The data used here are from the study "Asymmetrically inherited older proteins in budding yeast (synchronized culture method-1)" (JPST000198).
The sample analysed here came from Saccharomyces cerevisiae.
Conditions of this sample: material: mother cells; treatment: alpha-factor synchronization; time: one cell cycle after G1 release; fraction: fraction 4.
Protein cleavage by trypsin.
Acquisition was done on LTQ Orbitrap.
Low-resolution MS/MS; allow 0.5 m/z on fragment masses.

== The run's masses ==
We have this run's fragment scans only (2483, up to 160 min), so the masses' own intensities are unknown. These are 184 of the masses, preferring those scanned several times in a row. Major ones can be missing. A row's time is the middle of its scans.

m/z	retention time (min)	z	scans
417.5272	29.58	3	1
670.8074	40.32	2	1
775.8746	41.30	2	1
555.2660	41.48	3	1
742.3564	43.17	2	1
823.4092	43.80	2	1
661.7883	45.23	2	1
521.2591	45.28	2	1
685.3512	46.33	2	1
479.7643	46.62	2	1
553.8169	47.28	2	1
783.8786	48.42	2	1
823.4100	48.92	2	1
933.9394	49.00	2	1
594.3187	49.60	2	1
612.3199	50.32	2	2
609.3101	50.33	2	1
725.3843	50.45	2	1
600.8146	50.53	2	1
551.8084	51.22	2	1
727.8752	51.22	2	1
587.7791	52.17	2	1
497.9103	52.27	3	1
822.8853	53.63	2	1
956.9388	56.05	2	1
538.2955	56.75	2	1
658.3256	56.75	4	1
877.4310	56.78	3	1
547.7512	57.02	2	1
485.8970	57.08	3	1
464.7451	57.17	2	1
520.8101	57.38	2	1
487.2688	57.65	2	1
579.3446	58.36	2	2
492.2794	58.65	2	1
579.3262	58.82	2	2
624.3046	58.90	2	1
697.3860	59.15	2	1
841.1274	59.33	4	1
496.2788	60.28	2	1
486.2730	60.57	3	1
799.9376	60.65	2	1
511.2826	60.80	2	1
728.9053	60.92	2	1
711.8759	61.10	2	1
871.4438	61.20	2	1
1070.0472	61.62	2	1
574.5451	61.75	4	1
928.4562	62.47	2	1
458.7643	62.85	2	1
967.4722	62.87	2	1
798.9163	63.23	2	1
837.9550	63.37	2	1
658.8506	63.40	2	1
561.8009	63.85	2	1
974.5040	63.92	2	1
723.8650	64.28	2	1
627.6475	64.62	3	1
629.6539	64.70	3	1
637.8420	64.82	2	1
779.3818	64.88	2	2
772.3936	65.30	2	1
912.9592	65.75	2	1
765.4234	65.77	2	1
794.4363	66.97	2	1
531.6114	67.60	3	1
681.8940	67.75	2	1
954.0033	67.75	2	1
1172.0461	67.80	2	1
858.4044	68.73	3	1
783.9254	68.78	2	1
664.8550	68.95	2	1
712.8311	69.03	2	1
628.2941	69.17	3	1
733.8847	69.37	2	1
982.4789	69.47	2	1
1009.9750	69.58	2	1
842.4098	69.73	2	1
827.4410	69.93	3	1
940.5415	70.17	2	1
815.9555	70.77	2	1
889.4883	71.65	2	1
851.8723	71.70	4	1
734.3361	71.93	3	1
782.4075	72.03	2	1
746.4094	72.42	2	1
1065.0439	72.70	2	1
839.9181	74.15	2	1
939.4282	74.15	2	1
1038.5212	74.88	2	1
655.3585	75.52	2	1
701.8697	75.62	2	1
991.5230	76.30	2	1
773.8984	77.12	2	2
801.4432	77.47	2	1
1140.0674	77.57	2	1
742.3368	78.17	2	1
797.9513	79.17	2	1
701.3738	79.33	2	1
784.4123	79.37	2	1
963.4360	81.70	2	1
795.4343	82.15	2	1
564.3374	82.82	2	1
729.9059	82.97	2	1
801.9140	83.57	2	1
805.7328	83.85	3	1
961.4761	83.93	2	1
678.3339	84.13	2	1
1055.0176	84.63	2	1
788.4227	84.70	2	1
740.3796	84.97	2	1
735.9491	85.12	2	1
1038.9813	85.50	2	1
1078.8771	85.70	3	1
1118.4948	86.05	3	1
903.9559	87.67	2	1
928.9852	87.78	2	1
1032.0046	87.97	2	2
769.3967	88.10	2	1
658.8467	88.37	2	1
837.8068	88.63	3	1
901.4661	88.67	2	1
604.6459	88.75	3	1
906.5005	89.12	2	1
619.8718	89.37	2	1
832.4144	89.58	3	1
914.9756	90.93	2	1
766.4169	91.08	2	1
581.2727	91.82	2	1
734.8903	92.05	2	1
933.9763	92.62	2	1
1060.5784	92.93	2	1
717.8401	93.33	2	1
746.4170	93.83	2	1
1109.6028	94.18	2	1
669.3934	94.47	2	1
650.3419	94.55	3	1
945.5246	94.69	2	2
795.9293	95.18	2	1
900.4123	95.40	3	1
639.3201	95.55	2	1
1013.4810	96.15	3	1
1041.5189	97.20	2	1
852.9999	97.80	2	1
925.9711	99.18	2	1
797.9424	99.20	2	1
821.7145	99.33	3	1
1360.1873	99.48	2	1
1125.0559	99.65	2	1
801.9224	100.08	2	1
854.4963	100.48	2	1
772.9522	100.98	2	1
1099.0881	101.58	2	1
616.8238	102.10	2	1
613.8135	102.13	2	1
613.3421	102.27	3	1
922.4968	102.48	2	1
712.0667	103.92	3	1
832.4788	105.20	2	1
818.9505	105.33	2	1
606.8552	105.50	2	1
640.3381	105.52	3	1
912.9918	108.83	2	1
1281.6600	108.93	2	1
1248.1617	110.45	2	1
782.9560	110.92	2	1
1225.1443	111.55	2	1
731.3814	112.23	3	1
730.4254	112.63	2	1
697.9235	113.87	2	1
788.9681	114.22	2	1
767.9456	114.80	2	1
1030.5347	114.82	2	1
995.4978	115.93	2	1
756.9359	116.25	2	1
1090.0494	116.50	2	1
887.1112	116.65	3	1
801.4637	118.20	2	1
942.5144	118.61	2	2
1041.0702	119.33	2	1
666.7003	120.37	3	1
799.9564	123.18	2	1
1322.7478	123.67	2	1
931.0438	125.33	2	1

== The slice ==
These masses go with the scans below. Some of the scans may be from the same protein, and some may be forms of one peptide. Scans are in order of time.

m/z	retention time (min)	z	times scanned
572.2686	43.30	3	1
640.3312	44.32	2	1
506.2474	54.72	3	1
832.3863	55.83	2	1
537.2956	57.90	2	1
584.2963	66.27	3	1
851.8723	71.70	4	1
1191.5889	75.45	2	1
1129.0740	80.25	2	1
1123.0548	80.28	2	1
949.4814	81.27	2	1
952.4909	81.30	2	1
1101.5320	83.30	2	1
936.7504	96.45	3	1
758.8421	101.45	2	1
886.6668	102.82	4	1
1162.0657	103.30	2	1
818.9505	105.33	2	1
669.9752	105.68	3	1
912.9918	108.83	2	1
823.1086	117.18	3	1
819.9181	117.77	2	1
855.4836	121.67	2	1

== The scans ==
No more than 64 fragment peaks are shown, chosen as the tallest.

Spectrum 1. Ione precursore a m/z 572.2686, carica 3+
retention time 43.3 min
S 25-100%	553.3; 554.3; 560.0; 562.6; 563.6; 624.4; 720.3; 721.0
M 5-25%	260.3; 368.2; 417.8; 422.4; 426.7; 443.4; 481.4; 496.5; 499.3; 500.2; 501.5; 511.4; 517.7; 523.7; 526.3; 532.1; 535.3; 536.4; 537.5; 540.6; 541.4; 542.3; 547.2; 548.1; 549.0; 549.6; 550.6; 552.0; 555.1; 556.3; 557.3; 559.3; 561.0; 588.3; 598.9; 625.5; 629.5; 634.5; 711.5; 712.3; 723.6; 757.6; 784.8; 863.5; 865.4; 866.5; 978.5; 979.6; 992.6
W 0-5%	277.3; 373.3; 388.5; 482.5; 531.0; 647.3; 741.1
Fragment ions: 422.4: y3 +KFK, 624.4: y5 +SD, 723.6: y6 +V, 426.7: y7++ +E, 541.4: y9++ +ND, 598.9: y10++ +D, 720.3: y12++ +NE, 634.5: b5, 863.5: b7 +ND, 992.6: b8 +E, 496.5: b8++, 647.3: b11++ +VSD, 277.3: y2-NH3, 523.7: b13+++ or y13+++, 784.8: b13++ or y13++, 625.5: y5 isotope
Candidates:
- FKNEDNDEVSDKFK: very strong
Source protein: Catalase T (CTT1, P06115)

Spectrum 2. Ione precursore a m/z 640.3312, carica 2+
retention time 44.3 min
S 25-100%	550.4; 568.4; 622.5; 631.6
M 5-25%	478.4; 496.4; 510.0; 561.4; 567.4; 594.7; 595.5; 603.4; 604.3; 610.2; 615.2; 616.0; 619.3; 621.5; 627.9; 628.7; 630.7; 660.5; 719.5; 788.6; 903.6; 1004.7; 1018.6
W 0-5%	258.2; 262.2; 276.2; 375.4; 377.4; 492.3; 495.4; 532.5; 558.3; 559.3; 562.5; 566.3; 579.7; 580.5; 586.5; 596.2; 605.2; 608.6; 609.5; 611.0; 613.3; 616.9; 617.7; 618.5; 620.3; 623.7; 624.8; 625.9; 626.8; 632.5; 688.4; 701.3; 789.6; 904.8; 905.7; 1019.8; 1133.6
Fragment ions: 276.2: y2 +EK, 375.4: y3 +V, 561.4: y5 +SV, 660.5: y6 +V, 788.6: y7 +K, 903.6: y8 +D, 1018.6: y9 +D, 262.2: b2 +FN, 377.4: b3 +D, 492.3: b4 +D, 620.3: b5 +K, 719.5: b6 +V, 1004.7: b9 +SVV, 1133.6: b10 +E, 258.2: y2-H2O, 603.4: b5-NH3, 631.6: p-H2O++, 562.5: y5 isotope, 789.6: y7 isotope, 904.8: y8 isotope, 1019.8: y9 isotope
Candidates:
- FNDDKVSVVEK: very strong
Source protein: Ubiquitin carboxyl-terminal hydrolase 6 (UBP6, P43593)

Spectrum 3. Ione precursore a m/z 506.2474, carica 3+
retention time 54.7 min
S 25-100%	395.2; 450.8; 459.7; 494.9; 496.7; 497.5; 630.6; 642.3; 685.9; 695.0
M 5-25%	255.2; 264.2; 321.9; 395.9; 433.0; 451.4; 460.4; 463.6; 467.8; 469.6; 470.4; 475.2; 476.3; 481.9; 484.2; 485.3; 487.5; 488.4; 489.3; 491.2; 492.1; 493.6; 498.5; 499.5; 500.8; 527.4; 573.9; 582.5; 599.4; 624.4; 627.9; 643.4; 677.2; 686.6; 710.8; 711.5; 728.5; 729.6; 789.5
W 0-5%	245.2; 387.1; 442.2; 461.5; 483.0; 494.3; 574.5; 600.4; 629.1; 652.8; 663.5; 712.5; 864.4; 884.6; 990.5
Fragment ions: 527.4: y4, 642.3: y5 +D, 321.9: y5++, 789.5: y6 +F, 395.2: y6++, 459.7: y7++ +E, 573.9: y9++ +LD, 630.6: y10++ +I, 695.0: y11++ +E, 599.4: b5, 728.5: b6 +E, 990.5: b8 +FD, 685.9: b11++ +ENH, 624.4: y5-H2O, 600.4: b5 isotope, 643.4: y5 isotope, 729.6: b6 isotope
Candidates:
- KEILDEFDENHK: very strong
Source protein: Tryptophan synthase (TRP5, P00931)

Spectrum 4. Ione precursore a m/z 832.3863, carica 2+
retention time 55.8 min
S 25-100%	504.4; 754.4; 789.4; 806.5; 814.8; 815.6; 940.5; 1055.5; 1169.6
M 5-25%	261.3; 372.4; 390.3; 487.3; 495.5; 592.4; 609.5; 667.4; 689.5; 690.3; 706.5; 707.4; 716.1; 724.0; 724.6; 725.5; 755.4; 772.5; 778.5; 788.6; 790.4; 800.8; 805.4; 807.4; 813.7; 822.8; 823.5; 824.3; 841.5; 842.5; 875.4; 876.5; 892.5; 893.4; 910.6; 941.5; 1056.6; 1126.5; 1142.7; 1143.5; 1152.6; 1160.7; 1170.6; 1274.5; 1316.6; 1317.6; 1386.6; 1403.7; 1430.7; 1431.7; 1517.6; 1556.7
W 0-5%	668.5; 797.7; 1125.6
Fragment ions: nothing assigned
Candidates: unknown

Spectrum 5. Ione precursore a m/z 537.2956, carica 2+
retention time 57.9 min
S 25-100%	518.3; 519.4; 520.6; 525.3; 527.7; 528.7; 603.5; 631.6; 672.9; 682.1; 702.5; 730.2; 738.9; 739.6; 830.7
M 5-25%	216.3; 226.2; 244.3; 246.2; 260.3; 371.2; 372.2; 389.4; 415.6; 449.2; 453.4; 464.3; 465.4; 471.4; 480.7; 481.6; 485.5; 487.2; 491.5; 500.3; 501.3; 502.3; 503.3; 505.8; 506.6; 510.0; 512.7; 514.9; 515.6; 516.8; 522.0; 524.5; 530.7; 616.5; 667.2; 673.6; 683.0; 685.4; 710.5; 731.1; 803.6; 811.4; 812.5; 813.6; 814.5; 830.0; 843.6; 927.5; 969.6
Fragment ions: 260.3: y2 +LK, 389.4: y3 +E, 502.3: y4 +I, 603.5: y5 +T, 702.5: y6 +V, 830.7: y7 +Q, 480.7: y8++ +E, 244.3: b2 +NE, 372.2: b3 +Q, 471.4: b4 +V, 685.4: b6 +TI, 927.5: b8 +EL, 371.2: y3-H2O, 485.5: y4-NH3, 813.6: y7-NH3, 226.2: b2-H2O, 453.4: b4-H2O, 216.3: a2, 528.7: p-H2O++, 503.3: y4 isotope
Candidates:
- NEQVTIELK: very strong
Source protein: Small nuclear ribonucleoprotein Sm D1 (SMD1, Q02260)

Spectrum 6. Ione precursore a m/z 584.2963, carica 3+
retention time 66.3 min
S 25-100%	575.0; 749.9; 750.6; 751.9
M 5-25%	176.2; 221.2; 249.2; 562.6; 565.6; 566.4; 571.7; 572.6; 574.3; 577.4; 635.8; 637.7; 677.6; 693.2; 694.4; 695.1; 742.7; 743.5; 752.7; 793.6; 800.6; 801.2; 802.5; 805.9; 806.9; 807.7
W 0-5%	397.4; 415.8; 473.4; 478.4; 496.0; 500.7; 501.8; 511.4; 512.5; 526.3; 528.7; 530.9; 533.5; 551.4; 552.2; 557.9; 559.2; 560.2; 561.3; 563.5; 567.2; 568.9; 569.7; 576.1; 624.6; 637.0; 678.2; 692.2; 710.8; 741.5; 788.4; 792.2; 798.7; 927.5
Fragment ions: 743.5: y6, 415.8: y7++ +S, 473.4: y8++ +D, 530.9: y9++ +D, 637.7: y11++ +VN, 695.1: y12++ +D, 751.9: y13++ +N, 802.5: y14++ +T, 249.2: b2 +FT, 577.4: b5 +NDV, 221.2: a2
Candidates:
- FTNDVNDDSLNIIHK(+6): very strong
Source protein: Type 2A phosphatase activator TIP41 (TIP41, Q12199)

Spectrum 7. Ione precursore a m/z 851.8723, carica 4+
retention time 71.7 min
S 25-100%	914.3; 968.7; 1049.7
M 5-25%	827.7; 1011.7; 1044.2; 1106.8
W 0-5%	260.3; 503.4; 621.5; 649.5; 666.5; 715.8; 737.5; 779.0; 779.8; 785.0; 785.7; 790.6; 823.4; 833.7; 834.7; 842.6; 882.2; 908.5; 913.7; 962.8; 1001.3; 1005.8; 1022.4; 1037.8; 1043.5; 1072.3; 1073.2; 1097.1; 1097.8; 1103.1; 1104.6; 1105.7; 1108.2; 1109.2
Fragment ions: 1104.6: y9, 1072.3: y18++, 1105.7: y9 isotope
Candidates:
- VC(cam)NEYPNC(cam)PKPPGTC(cam)EFLHPNEDEELMK: strong
Source protein: Nuclear polyadenylated RNA-binding protein NAB2 (NAB2, P32505)

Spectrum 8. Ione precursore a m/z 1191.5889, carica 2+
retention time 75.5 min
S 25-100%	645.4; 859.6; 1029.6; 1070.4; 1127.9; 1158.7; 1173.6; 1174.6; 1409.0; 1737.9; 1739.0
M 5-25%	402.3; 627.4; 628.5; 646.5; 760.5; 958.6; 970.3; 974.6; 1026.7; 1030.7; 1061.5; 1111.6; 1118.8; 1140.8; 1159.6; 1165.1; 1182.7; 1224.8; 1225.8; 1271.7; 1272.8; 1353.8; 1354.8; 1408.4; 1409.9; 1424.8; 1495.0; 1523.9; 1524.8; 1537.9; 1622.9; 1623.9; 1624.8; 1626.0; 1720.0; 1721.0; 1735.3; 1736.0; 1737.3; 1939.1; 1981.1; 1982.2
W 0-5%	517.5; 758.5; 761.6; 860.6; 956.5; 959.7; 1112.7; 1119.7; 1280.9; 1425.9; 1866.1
Fragment ions: 402.3: y3 +VQR, 517.5: y4 +D, 645.4: y5 +Q, 760.5: y6 +D, 859.6: y7 +V, 958.6: y8 +V, 1029.6: y9 +A, 1158.7: y10 +E, 1271.7: y11 +L, 1409.0: y12 +H, 1537.9: y13 +E, 1624.8: y14 +S, 1939.1: y16 +WQ, 970.3: y16++, 1026.7: y17++ +L, 1070.4: y18++ +S, 1127.9: y19++ +D, 758.5: b6, 974.6: b8 +SE, 1111.6: b9 +H, 1224.8: b10 +L, 1353.8: b11 +E, 1424.8: b12 +A, 1523.9: b13 +V, 1622.9: b14 +V, 1737.9: b15 +D, 1866.1: b16 +Q, 1981.1: b17 +D, 627.4: y5-H2O, 628.5: y5-NH3, 1140.8: y10-H2O, 1118.8: y19-H2O++, 956.5: b8-H2O, 1720.0: b15-H2O, 1182.7: p-H2O++, 646.5: y5 isotope, 761.6: y6 isotope, 860.6: y7 isotope, 959.7: y8 isotope, 1030.7: y9 isotope, 1112.7: b9 isotope, 1159.6: y10 isotope, 1225.8: b10 isotope, 1272.8: y11 isotope, 1354.8: b11 isotope, 1409.9: y12 isotope, 1425.9: b12 isotope, 1524.8: b13 isotope, 1623.9: b14 isotope, 1626.0: y14 isotope, 1739.0: b15 isotope, 1982.2: b17 isotope
Candidates:
- KDSLWQSEHLEAVVDQDVQR: very strong
Source protein: Fatty acid synthase subunit beta (FAS1, P07149)

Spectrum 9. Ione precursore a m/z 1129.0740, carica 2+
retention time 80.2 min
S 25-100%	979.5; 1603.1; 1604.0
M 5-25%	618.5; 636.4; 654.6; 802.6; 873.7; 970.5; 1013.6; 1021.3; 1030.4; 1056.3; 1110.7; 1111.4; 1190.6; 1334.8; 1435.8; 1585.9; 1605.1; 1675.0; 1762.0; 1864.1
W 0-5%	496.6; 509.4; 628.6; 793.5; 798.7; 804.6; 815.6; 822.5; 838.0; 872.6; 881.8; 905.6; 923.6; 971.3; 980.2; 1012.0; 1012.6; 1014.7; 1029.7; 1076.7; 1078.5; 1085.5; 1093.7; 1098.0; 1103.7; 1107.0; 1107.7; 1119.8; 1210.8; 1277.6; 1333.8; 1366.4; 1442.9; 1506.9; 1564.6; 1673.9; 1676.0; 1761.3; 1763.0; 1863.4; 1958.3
Fragment ions: nothing assigned
Candidates: not identified

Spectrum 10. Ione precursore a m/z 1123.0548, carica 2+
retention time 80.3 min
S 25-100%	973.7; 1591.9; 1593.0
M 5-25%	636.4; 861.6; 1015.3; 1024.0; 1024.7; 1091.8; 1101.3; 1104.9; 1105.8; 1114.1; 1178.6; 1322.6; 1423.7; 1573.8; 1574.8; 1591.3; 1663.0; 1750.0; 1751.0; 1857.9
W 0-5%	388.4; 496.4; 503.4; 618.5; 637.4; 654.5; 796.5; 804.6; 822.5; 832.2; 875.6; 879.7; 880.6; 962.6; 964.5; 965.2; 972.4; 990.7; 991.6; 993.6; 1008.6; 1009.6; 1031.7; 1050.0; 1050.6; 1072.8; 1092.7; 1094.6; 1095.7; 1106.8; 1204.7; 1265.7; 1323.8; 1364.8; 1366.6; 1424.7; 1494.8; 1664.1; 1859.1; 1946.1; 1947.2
Fragment ions: 388.4: y3 +QLK, 503.4: y4 +D, 861.6: y7 +NML, 990.7: y8 +E, 1091.8: y9 +T, 1178.6: y10 +S, 1265.7: y11 +S, 1322.6: y12 +G, 1423.7: y13 +T, 1494.8: y14 +A, 1591.9: y15 +P, 796.5: y15++, 1663.0: y16 +A, 832.2: y16++, 1750.0: y17 +S, 875.6: y17++, 1946.1: y19 +PV, 973.7: y19++, 1024.0: y20++ +T, 1072.8: y21++ +P, 496.4: b5, 654.5: b7 +SA, 822.5: b9 +PA, 1857.9: b19, 1573.8: y15-H2O, 1015.3: y20-H2O++, 636.4: b7-H2O, 804.6: b9-H2O, 962.6: b11-H2O, 1366.6: b15-H2O, 1114.1: p-H2O++, 637.4: b7-H2O isotope, 1092.7: y9 isotope, 1323.8: y12 isotope, 1424.7: y13 isotope, 1593.0: y15 isotope, 1664.1: y16 isotope, 1751.0: y17 isotope, 1859.1: b19 isotope, 1947.2: y19 isotope
Candidates:
- TPTPVSAPATGSSTENMLDQLK: very strong
Source protein: Pre-tRNA-processing protein PTA1 (PTA1, Q01329)

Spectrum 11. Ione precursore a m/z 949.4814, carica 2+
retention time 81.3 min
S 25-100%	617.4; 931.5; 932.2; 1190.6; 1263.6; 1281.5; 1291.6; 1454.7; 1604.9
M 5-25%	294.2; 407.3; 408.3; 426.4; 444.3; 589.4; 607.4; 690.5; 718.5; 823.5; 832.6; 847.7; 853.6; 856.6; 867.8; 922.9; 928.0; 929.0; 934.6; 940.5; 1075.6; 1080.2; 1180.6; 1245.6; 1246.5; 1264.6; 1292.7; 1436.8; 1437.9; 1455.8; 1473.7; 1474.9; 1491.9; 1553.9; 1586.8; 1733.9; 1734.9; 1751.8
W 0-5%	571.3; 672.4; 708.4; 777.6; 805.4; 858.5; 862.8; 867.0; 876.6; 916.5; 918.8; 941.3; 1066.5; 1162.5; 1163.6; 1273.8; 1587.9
Fragment ions: 294.2: y2 +FK, 407.3: y3 +L, 617.4: y5 +PI, 718.5: y6 +T, 832.6: y7 +N, 1075.6: y9 +EN, 1190.6: y10 +D, 1291.6: y11 +T, 1454.7: y12 +Y, 1553.9: y13 +V, 777.6: y13++, 856.6: y15++ +GT, 444.3: b5, 607.4: b6 +Y, 708.4: b7 +T, 823.5: b8 +D, 1066.5: b10 +EN, 1180.6: b11 +N, 1281.5: b12 +T, 1491.9: b14 +PI, 1604.9: b15 +L, 1751.8: b16 +F, 1273.8: y11-H2O, 1436.8: y12-H2O, 847.7: y15-H2O++, 426.4: b5-H2O, 589.4: b6-H2O, 690.5: b7-H2O, 805.4: b8-H2O, 934.6: b9-H2O, 1162.5: b11-H2O, 1263.6: b12-H2O, 1473.7: b14-H2O, 1586.8: b15-H2O, 1733.9: b16-H2O, 940.5: p-H2O++, 1292.7: y11 isotope, 1437.9: y12-H2O isotope, 1455.8: y12 isotope, 1474.9: b14-H2O isotope
Candidates:
- SVGTVYTDENNTPILFK: very strong
Source protein: Translation machinery-associated protein 64 (TMA64, Q04600)

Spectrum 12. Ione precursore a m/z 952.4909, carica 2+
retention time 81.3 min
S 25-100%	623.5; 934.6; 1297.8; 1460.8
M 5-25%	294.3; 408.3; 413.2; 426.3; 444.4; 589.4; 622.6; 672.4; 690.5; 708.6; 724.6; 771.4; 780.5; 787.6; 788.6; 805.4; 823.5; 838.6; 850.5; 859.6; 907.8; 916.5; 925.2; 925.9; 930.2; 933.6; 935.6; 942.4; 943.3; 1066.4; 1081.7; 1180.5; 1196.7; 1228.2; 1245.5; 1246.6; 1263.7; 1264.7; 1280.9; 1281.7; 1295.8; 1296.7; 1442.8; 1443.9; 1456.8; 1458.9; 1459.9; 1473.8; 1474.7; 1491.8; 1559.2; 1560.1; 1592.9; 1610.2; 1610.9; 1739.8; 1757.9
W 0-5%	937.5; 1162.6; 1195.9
Relative to scan 11, this peptide measures about 6.02 Da heavier. Recurring here: scan 11's b5, b7, b8, b10, b11, b12 and b14. Moved by the same mass: scan 11's y5 to 623.5, y6 to 724.6, y7 to 838.6, y9 to 1081.7, y10 to 1196.7.
Fragment ions: 623.5: y5, 724.6: y6 +T, 838.6: y7 +N, 1081.7: y9 +EN, 1196.7: y10 +D, 1297.8: y11 +T, 1460.8: y12 +Y, 780.5: y13++ +V, 859.6: y15++ +GT, 444.4: b5, 708.6: b7 +YT, 823.5: b8 +D, 1066.4: b10 +EN, 1180.5: b11 +N, 1281.7: b12 +T, 1491.8: b14 +PI, 1442.8: y12-H2O, 426.3: b5-H2O, 589.4: b6-H2O, 690.5: b7-H2O, 805.4: b8-H2O, 1162.6: b11-H2O, 1263.7: b12-H2O, 1473.8: b14-H2O, 934.6: y8-H2O or b9-H2O, 943.3: p-H2O++, 1264.7: b12-H2O isotope
Candidates:
- SVGTVYTDENNTPILFK(+6): very strong
Source protein: Translation machinery-associated protein 64 (TMA64, Q04600)

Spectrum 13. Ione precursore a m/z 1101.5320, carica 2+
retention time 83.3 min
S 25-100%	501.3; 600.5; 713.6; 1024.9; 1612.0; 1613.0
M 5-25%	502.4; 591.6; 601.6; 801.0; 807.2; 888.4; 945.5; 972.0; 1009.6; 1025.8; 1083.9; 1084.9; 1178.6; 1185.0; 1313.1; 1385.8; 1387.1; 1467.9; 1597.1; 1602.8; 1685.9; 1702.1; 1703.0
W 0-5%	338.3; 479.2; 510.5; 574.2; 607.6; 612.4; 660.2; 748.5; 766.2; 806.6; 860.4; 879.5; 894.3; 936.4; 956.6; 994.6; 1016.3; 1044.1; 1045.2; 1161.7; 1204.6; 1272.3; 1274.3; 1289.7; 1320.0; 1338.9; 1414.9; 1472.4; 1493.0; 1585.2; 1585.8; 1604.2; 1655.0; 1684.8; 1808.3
Fragment ions: 338.3: y2 +YR, 501.3: y3 +Y, 600.5: y4 +V, 713.6: y5 +I, 1024.9: y8 +PTL, 1185.0: y9 +C(cam), 1385.8: y11 +SN, 1612.0: y13 +PE, 806.6: y13++, 888.4: y14++ +Y, 1009.6: y16++ +EN, 591.6: b5, 1178.6: b10, 1602.8: b14, 1702.1: b15 +V, 1161.7: b10-NH3, 1585.8: b14-NH3, 1684.8: b15-NH3, 502.4: y3 isotope, 601.6: y4 isotope, 1025.8: y8 isotope, 1613.0: y13 isotope
Candidates:
- AIENYPESNC(cam)PTLIVYYR: very strong
Source protein: Phosducin-like protein 2 (PLP2, Q12017)

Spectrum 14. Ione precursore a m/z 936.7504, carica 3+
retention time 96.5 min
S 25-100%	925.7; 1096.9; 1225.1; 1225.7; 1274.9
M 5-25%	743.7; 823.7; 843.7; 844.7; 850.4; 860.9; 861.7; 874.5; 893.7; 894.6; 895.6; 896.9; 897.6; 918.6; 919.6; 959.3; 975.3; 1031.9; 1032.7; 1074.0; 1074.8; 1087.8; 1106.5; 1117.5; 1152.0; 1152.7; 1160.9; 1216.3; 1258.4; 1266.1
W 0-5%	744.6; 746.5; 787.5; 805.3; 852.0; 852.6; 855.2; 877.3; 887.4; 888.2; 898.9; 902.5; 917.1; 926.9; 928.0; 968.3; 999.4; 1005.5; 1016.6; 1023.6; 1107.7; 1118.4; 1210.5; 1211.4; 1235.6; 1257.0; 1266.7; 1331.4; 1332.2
Fragment ions: 874.5: y7, 1005.5: y8 +M, 1106.5: y9 +T, 1235.6: y10 +E, 743.7: y12++ +HL, 823.7: y13++ +C(cam), 896.9: y14++ +F, 925.7: y15++ +G, 975.3: y16++ +V, 1031.9: y17++ +N, 1096.9: y18++ +E, 1160.9: y19++ +Q, 1225.1: y20++ +E, 1274.9: y21++ +V, 850.4: y21+++, 746.5: b6, 1016.6: b9 +NVG, 1107.7: y9 isotope
Candidates:
- FIVEQENVGFC(cam)HLETMSC(cam)FGEFK: very strong
Source protein: Histidine biosynthesis trifunctional protein (HIS4, P00815)

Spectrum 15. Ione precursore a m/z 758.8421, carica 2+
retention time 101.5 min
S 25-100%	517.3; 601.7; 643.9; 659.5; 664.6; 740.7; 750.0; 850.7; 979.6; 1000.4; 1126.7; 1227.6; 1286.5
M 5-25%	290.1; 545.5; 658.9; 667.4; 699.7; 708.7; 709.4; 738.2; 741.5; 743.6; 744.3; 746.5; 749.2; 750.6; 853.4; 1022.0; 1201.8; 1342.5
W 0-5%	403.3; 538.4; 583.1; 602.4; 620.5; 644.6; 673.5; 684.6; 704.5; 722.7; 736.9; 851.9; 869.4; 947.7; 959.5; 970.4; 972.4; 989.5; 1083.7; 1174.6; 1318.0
Fragment ions: 290.1: y2 +DR, 403.3: y3 +I, 517.3: y4 +N, 664.6: y5 +F, 850.7: y6 +W, 979.6: y7 +E, 1126.7: y8 +F, 1286.5: y9 +C(cam), 643.9: y9++, 709.4: y10++ +M, 538.4: b4, 667.4: b5 +E, 853.4: b6 +W, 1000.4: b7 +F, 1227.6: b9 +NI, 1342.5: b10 +D, 972.4: a7, 750.0: p-H2O++
Candidates:
- VMC(cam)FEWFNIDR: very strong
Source protein: Ribosomal RNA-processing protein 1 (RRP1, P35178)

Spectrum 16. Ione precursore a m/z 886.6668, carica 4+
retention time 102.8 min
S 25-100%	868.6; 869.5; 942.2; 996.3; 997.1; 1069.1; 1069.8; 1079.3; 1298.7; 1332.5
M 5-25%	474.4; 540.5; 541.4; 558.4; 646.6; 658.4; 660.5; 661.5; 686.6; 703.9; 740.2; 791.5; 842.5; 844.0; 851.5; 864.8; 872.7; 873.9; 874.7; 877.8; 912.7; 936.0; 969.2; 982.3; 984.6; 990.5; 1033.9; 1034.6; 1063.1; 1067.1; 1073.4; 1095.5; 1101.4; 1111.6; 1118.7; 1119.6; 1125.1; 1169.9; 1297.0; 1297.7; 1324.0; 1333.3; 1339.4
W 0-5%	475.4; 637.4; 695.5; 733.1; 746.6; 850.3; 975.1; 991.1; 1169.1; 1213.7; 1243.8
Fragment ions: 912.7: y15++, 969.2: y16++ +L, 1069.1: y18++ +AE, 1118.7: y19++ +V, 1332.5: y23++, 942.2: y24+++ +C(cam), 996.3: y25+++ +Y, 1063.1: y27+++ +SI, 558.4: b6, 975.1: b18++, 1033.9: y17++ or y26+++, 1079.3: b10 or b29+++
Candidates:
- TAANSIYC(cam)PTQTVAELDLMSGILHC(cam)EDKDYK: strong
Source protein: 26S proteasome regulatory subunit RPN6 (RPN6, Q12377)

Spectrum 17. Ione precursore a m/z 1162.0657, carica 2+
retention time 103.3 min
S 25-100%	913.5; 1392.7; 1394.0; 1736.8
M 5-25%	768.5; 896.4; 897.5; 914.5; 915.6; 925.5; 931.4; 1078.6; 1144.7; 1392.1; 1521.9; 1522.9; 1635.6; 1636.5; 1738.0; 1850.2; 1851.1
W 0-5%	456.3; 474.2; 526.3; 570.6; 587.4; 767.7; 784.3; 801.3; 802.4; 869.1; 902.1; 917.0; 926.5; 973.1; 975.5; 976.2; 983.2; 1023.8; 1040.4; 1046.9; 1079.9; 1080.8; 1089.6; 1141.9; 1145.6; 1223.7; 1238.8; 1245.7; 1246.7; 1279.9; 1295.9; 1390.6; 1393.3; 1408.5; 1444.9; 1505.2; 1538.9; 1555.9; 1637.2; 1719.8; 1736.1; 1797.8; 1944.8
Fragment ions: 526.3: y4, 768.5: y6 +NQ, 1078.6: y8 +YF, 1295.9: y10 +GC(cam), 1392.7: y11 +P, 1521.9: y12 +E, 1635.6: y13 +N, 1736.8: y14 +T, 869.1: y14++, 925.5: y15++ +I, 474.2: b4, 587.4: b5 +I, 802.4: b7 +TN, 931.4: b8 +E, 1245.7: b11 +PGC(cam), 1408.5: b12 +Y, 1555.9: b13 +F, 1797.8: b15 +NQ, 1944.8: b16 +F, 1719.8: y14-NH3, 456.3: b4-H2O, 913.5: b8-H2O, 1390.6: b12-H2O, 1246.7: b11 isotope, 1522.9: y12 isotope, 1636.5: y13 isotope
Candidates:
- ENMVITNEPGC(cam)YFNQFLIK(+6): very strong
Source protein: Uncharacterized peptidase YFR006W (YFR006W, P43590)

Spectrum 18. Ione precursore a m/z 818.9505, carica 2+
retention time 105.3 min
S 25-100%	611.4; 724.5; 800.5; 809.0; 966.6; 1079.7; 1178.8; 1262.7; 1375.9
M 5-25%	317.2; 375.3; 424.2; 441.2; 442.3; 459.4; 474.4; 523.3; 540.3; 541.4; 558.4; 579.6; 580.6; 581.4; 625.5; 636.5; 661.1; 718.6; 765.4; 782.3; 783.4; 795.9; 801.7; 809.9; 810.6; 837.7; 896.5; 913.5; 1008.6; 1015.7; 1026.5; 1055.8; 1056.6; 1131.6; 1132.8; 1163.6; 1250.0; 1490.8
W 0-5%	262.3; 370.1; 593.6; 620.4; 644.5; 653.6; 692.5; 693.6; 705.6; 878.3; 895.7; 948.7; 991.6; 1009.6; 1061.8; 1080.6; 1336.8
Fragment ions: 262.3: y2 +DK, 375.3: y3 +L, 474.4: y4 +V, 611.4: y5 +H, 724.5: y6 +L, 837.7: y7 +I, 966.6: y8 +E, 1079.7: y9 +L, 1178.8: y10 +V, 1250.0: y11 +A, 625.5: y11++, 661.1: y12++ +A, 718.6: y13++ +D, 317.2: b3 +SND, 558.4: b6 +AAV, 800.5: b8 +LE, 913.5: b9 +I, 1026.5: b10 +L, 1163.6: b11 +H, 1262.7: b12 +V, 1375.9: b13 +L, 1490.8: b14 +D, 948.7: y8-H2O, 1061.8: y9-H2O, 370.1: b4-H2O, 441.2: b5-H2O, 442.3: b5-NH3, 540.3: b6-H2O, 541.4: b6-NH3, 782.3: b8-H2O, 895.7: b9-H2O, 896.5: b9-NH3, 1008.6: b10-H2O, 801.7: b8 isotope, 1080.6: y9 isotope
Candidates:
- SNDAAVLEILHVLDK: very strong
Source protein: Transcription elongation factor S-II (DST1, P07273)

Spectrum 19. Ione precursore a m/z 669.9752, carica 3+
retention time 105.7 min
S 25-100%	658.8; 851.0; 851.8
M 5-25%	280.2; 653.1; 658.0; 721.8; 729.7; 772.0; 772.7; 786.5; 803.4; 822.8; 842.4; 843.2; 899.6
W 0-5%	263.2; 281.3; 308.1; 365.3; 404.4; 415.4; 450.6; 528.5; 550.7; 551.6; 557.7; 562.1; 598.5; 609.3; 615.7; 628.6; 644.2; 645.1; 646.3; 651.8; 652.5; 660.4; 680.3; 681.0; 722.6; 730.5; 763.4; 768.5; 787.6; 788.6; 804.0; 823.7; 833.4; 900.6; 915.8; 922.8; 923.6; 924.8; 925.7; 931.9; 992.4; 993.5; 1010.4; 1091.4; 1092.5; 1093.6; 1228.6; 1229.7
Fragment ions: 786.5: y6, 899.6: y7 +I, 721.8: y12++, 772.0: y13++ +T, 822.8: y14++ +T, 851.0: y15++ +G, 924.8: y16++ +F, 308.1: b2 +C(cam)F, 365.3: b3 +G, 992.4: b9-H2O, 280.2: a2, 842.4: y15-H2O++ or y15-NH3++, 787.6: y6 isotope, 900.6: y7 isotope, 993.5: b9-H2O isotope
Candidates:
- C(cam)FGTTNVDDVIEEIMHK: very strong
Source protein: Ribosome maturation protein SDO1 (SDO1, Q07953)

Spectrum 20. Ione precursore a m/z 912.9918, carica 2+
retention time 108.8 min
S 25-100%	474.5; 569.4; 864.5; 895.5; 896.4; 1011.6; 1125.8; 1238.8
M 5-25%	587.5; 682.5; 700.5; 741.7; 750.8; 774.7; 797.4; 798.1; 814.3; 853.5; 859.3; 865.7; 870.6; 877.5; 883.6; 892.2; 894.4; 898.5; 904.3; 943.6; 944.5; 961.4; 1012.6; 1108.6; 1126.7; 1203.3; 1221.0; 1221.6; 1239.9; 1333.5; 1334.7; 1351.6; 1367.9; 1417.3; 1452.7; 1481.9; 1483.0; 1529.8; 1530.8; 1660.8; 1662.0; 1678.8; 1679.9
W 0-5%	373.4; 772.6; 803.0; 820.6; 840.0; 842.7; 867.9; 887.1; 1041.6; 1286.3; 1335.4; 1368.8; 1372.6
Fragment ions: 373.4: y3 +LLK, 474.5: y4 +T, 750.8: y6 +YL, 864.5: y7 +N, 1011.6: y8 +F, 1125.8: y9 +N, 1238.8: y10 +L, 1367.9: y11 +E, 1481.9: y12 +N, 741.7: y12++, 798.1: y13++ +I, 700.5: b6, 814.3: b7 +N, 961.4: b8 +F, 1351.6: b11 +NYL, 1452.7: b12 +T, 1108.6: y9-NH3, 569.4: b5-H2O, 682.5: b6-H2O, 797.4: b7-NH3, 943.6: b8-H2O, 1660.8: b14-H2O, 1662.0: b14-NH3, 587.5: y5 or b5, 904.3: p-H2O++, 865.7: y7 isotope, 944.5: b8-H2O isotope, 1012.6: y8 isotope, 1126.7: y9 isotope, 1239.9: y10 isotope, 1368.8: y11 isotope, 1483.0: y12 isotope
Candidates:
- ETINELNFNYLTLLK: very strong
Source protein: Protein PDC2 (PDC2, P32896)

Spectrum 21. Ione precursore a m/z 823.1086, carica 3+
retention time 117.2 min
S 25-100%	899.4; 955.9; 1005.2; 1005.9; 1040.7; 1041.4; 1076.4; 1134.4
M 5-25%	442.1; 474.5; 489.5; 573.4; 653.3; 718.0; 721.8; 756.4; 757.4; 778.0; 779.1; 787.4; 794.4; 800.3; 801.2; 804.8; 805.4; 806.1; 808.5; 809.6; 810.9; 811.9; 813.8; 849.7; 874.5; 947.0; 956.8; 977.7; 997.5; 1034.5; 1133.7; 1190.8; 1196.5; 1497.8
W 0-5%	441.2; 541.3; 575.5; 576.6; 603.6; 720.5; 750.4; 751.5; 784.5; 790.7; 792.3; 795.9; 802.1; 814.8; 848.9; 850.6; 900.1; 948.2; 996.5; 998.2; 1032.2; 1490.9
Relative to scan 18, the neutral mass is about 830.42 Da heavier. Recurring here: scan 18's b8 and b14. Moved by the same mass, divided by the ion's charge: that scan's y11++ to 1040.7 (y18++ here), y12++ to 1076.4 (y19++ here), y13++ to 1133.7 (y20++ here).
Fragment ions: 474.5: y4, 720.5: y6 +FV, 977.7: y8 +KE, 489.5: y8++, 603.6: y10++ +LD, 721.8: y12++ +HV, 778.0: y13++ +L, 899.4: y15++ +EI, 955.9: y16++ +L, 1005.2: y17++ +V, 1040.7: y18++ +A, 1076.4: y19++ +A, 718.0: y19+++, 1133.7: y20++ +D, 1190.8: y21++ +N, 800.3: b8, 1490.9: b14, 874.5: b16++ +KE, 948.2: b17++ +F, 997.5: b18++ +V, 441.2: b5-H2O, 442.1: b5-NH3, 541.3: b6-NH3
Candidates:
- SNDAAVLEILHVLDKEFVPTEK: very strong
Source protein: Transcription elongation factor S-II (DST1, P07273)

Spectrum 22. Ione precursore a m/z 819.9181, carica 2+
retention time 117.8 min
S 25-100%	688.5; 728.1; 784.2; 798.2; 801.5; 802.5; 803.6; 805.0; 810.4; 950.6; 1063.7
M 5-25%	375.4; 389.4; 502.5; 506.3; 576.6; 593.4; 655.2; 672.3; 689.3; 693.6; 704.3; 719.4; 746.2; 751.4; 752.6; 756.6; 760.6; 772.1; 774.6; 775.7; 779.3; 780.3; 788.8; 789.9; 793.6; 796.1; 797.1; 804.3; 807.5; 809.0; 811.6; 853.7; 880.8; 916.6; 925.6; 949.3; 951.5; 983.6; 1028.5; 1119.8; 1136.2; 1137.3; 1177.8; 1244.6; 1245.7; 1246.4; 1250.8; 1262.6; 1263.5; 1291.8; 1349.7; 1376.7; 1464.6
Fragment ions: 389.4: y3 +VDR, 502.5: y4 +I, 688.5: y5 +W, 803.6: y6 +D, 950.6: y7 +F, 1063.7: y8 +L, 1177.8: y9 +N, 1291.8: y10 +N, 728.1: y11++ +Y, 576.6: b5, 1250.8: b10, 1349.7: b11 +V, 775.7: y12-H2O++, 1119.8: b9-H2O, 689.3: y5 isotope, 951.5: y7 isotope
Candidates:
- AIYNNLFDWIVDR: very strong
Source protein: Myosin-3 (MYO3, P36006)

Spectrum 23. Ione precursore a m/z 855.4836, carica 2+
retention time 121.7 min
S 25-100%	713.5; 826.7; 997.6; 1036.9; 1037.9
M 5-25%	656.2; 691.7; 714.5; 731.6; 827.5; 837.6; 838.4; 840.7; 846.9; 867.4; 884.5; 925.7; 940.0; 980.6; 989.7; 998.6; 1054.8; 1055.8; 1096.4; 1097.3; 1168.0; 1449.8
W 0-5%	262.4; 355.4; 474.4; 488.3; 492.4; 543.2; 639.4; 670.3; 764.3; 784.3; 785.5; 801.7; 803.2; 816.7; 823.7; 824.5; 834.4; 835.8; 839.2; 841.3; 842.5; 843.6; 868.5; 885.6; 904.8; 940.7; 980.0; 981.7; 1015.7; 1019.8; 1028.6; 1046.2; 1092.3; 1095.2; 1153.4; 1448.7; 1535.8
Fragment ions: 262.4: y2 +SR, 488.3: y4 +LI, 713.5: y6 +PQ, 826.7: y7 +L, 925.7: y8 +V, 1054.8: y9 +E, 1168.0: y10 +L, 543.2: b4, 785.5: b6 +LE, 884.5: b7 +V, 997.6: b8 +L, 1535.8: b13, 1449.8: y12-H2O, 639.4: b5-NH3, 867.4: b7-NH3, 980.6: b8-NH3, 846.9: p-H2O++, 714.5: y6 isotope, 827.5: y7 isotope, 868.5: b7-NH3 isotope, 885.6: b7 isotope, 981.7: b8-NH3 isotope, 998.6: b8 isotope, 1055.8: y9 isotope
Candidates:
- IENWLEVLPQLISR: very strong
Source protein: Serine/threonine-protein kinase TOR1 (TOR1, P35169)

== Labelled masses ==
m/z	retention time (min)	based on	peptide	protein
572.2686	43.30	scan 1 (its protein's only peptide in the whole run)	FKNEDNDEVSDKFK	CTT1 (rests on one peptide)
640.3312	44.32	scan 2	FNDDKVSVVEK	UBP6
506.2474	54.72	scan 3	KEILDEFDENHK	TRP5
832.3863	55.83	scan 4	not assigned	-
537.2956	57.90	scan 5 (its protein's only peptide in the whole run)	NEQVTIELK	SMD1 (rests on one peptide)
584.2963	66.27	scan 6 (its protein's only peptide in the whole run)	FTNDVNDDSLNIIHK(+6)	TIP41 (rests on one peptide)
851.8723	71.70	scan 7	VC(cam)NEYPNC(cam)PKPPGTC(cam)EFLHPNEDEELMK	NAB2
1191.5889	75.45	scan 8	KDSLWQSEHLEAVVDQDVQR	FAS1
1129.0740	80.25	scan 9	not assigned	-
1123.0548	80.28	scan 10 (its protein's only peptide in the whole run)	TPTPVSAPATGSSTENMLDQLK	PTA1 (rests on one peptide)
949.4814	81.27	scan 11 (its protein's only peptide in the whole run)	SVGTVYTDENNTPILFK	TMA64 (rests on one peptide)
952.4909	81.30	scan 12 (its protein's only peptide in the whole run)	SVGTVYTDENNTPILFK(+6)	TMA64 (rests on one peptide)
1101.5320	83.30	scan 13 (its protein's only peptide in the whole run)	AIENYPESNC(cam)PTLIVYYR	PLP2 (rests on one peptide)
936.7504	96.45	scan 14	FIVEQENVGFC(cam)HLETMSC(cam)FGEFK	HIS4
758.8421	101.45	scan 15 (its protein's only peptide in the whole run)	VMC(cam)FEWFNIDR	RRP1 (rests on one peptide)
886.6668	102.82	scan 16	TAANSIYC(cam)PTQTVAELDLMSGILHC(cam)EDKDYK	RPN6
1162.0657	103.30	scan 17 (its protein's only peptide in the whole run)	ENMVITNEPGC(cam)YFNQFLIK(+6)	YFR006W (rests on one peptide)
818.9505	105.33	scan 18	SNDAAVLEILHVLDK	DST1
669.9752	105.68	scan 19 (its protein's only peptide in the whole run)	C(cam)FGTTNVDDVIEEIMHK	SDO1 (rests on one peptide)
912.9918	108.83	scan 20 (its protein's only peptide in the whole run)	ETINELNFNYLTLLK	PDC2 (rests on one peptide)
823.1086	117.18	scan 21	SNDAAVLEILHVLDKEFVPTEK	DST1
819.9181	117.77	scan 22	AIYNNLFDWIVDR	MYO3
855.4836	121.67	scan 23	IENWLEVLPQLISR	TOR1

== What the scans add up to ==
- Scans 18 and 21: 2 peptides of Transcription elongation factor S-II (DST1, P07273). These scans cover residues 18-39 of its 309 residues.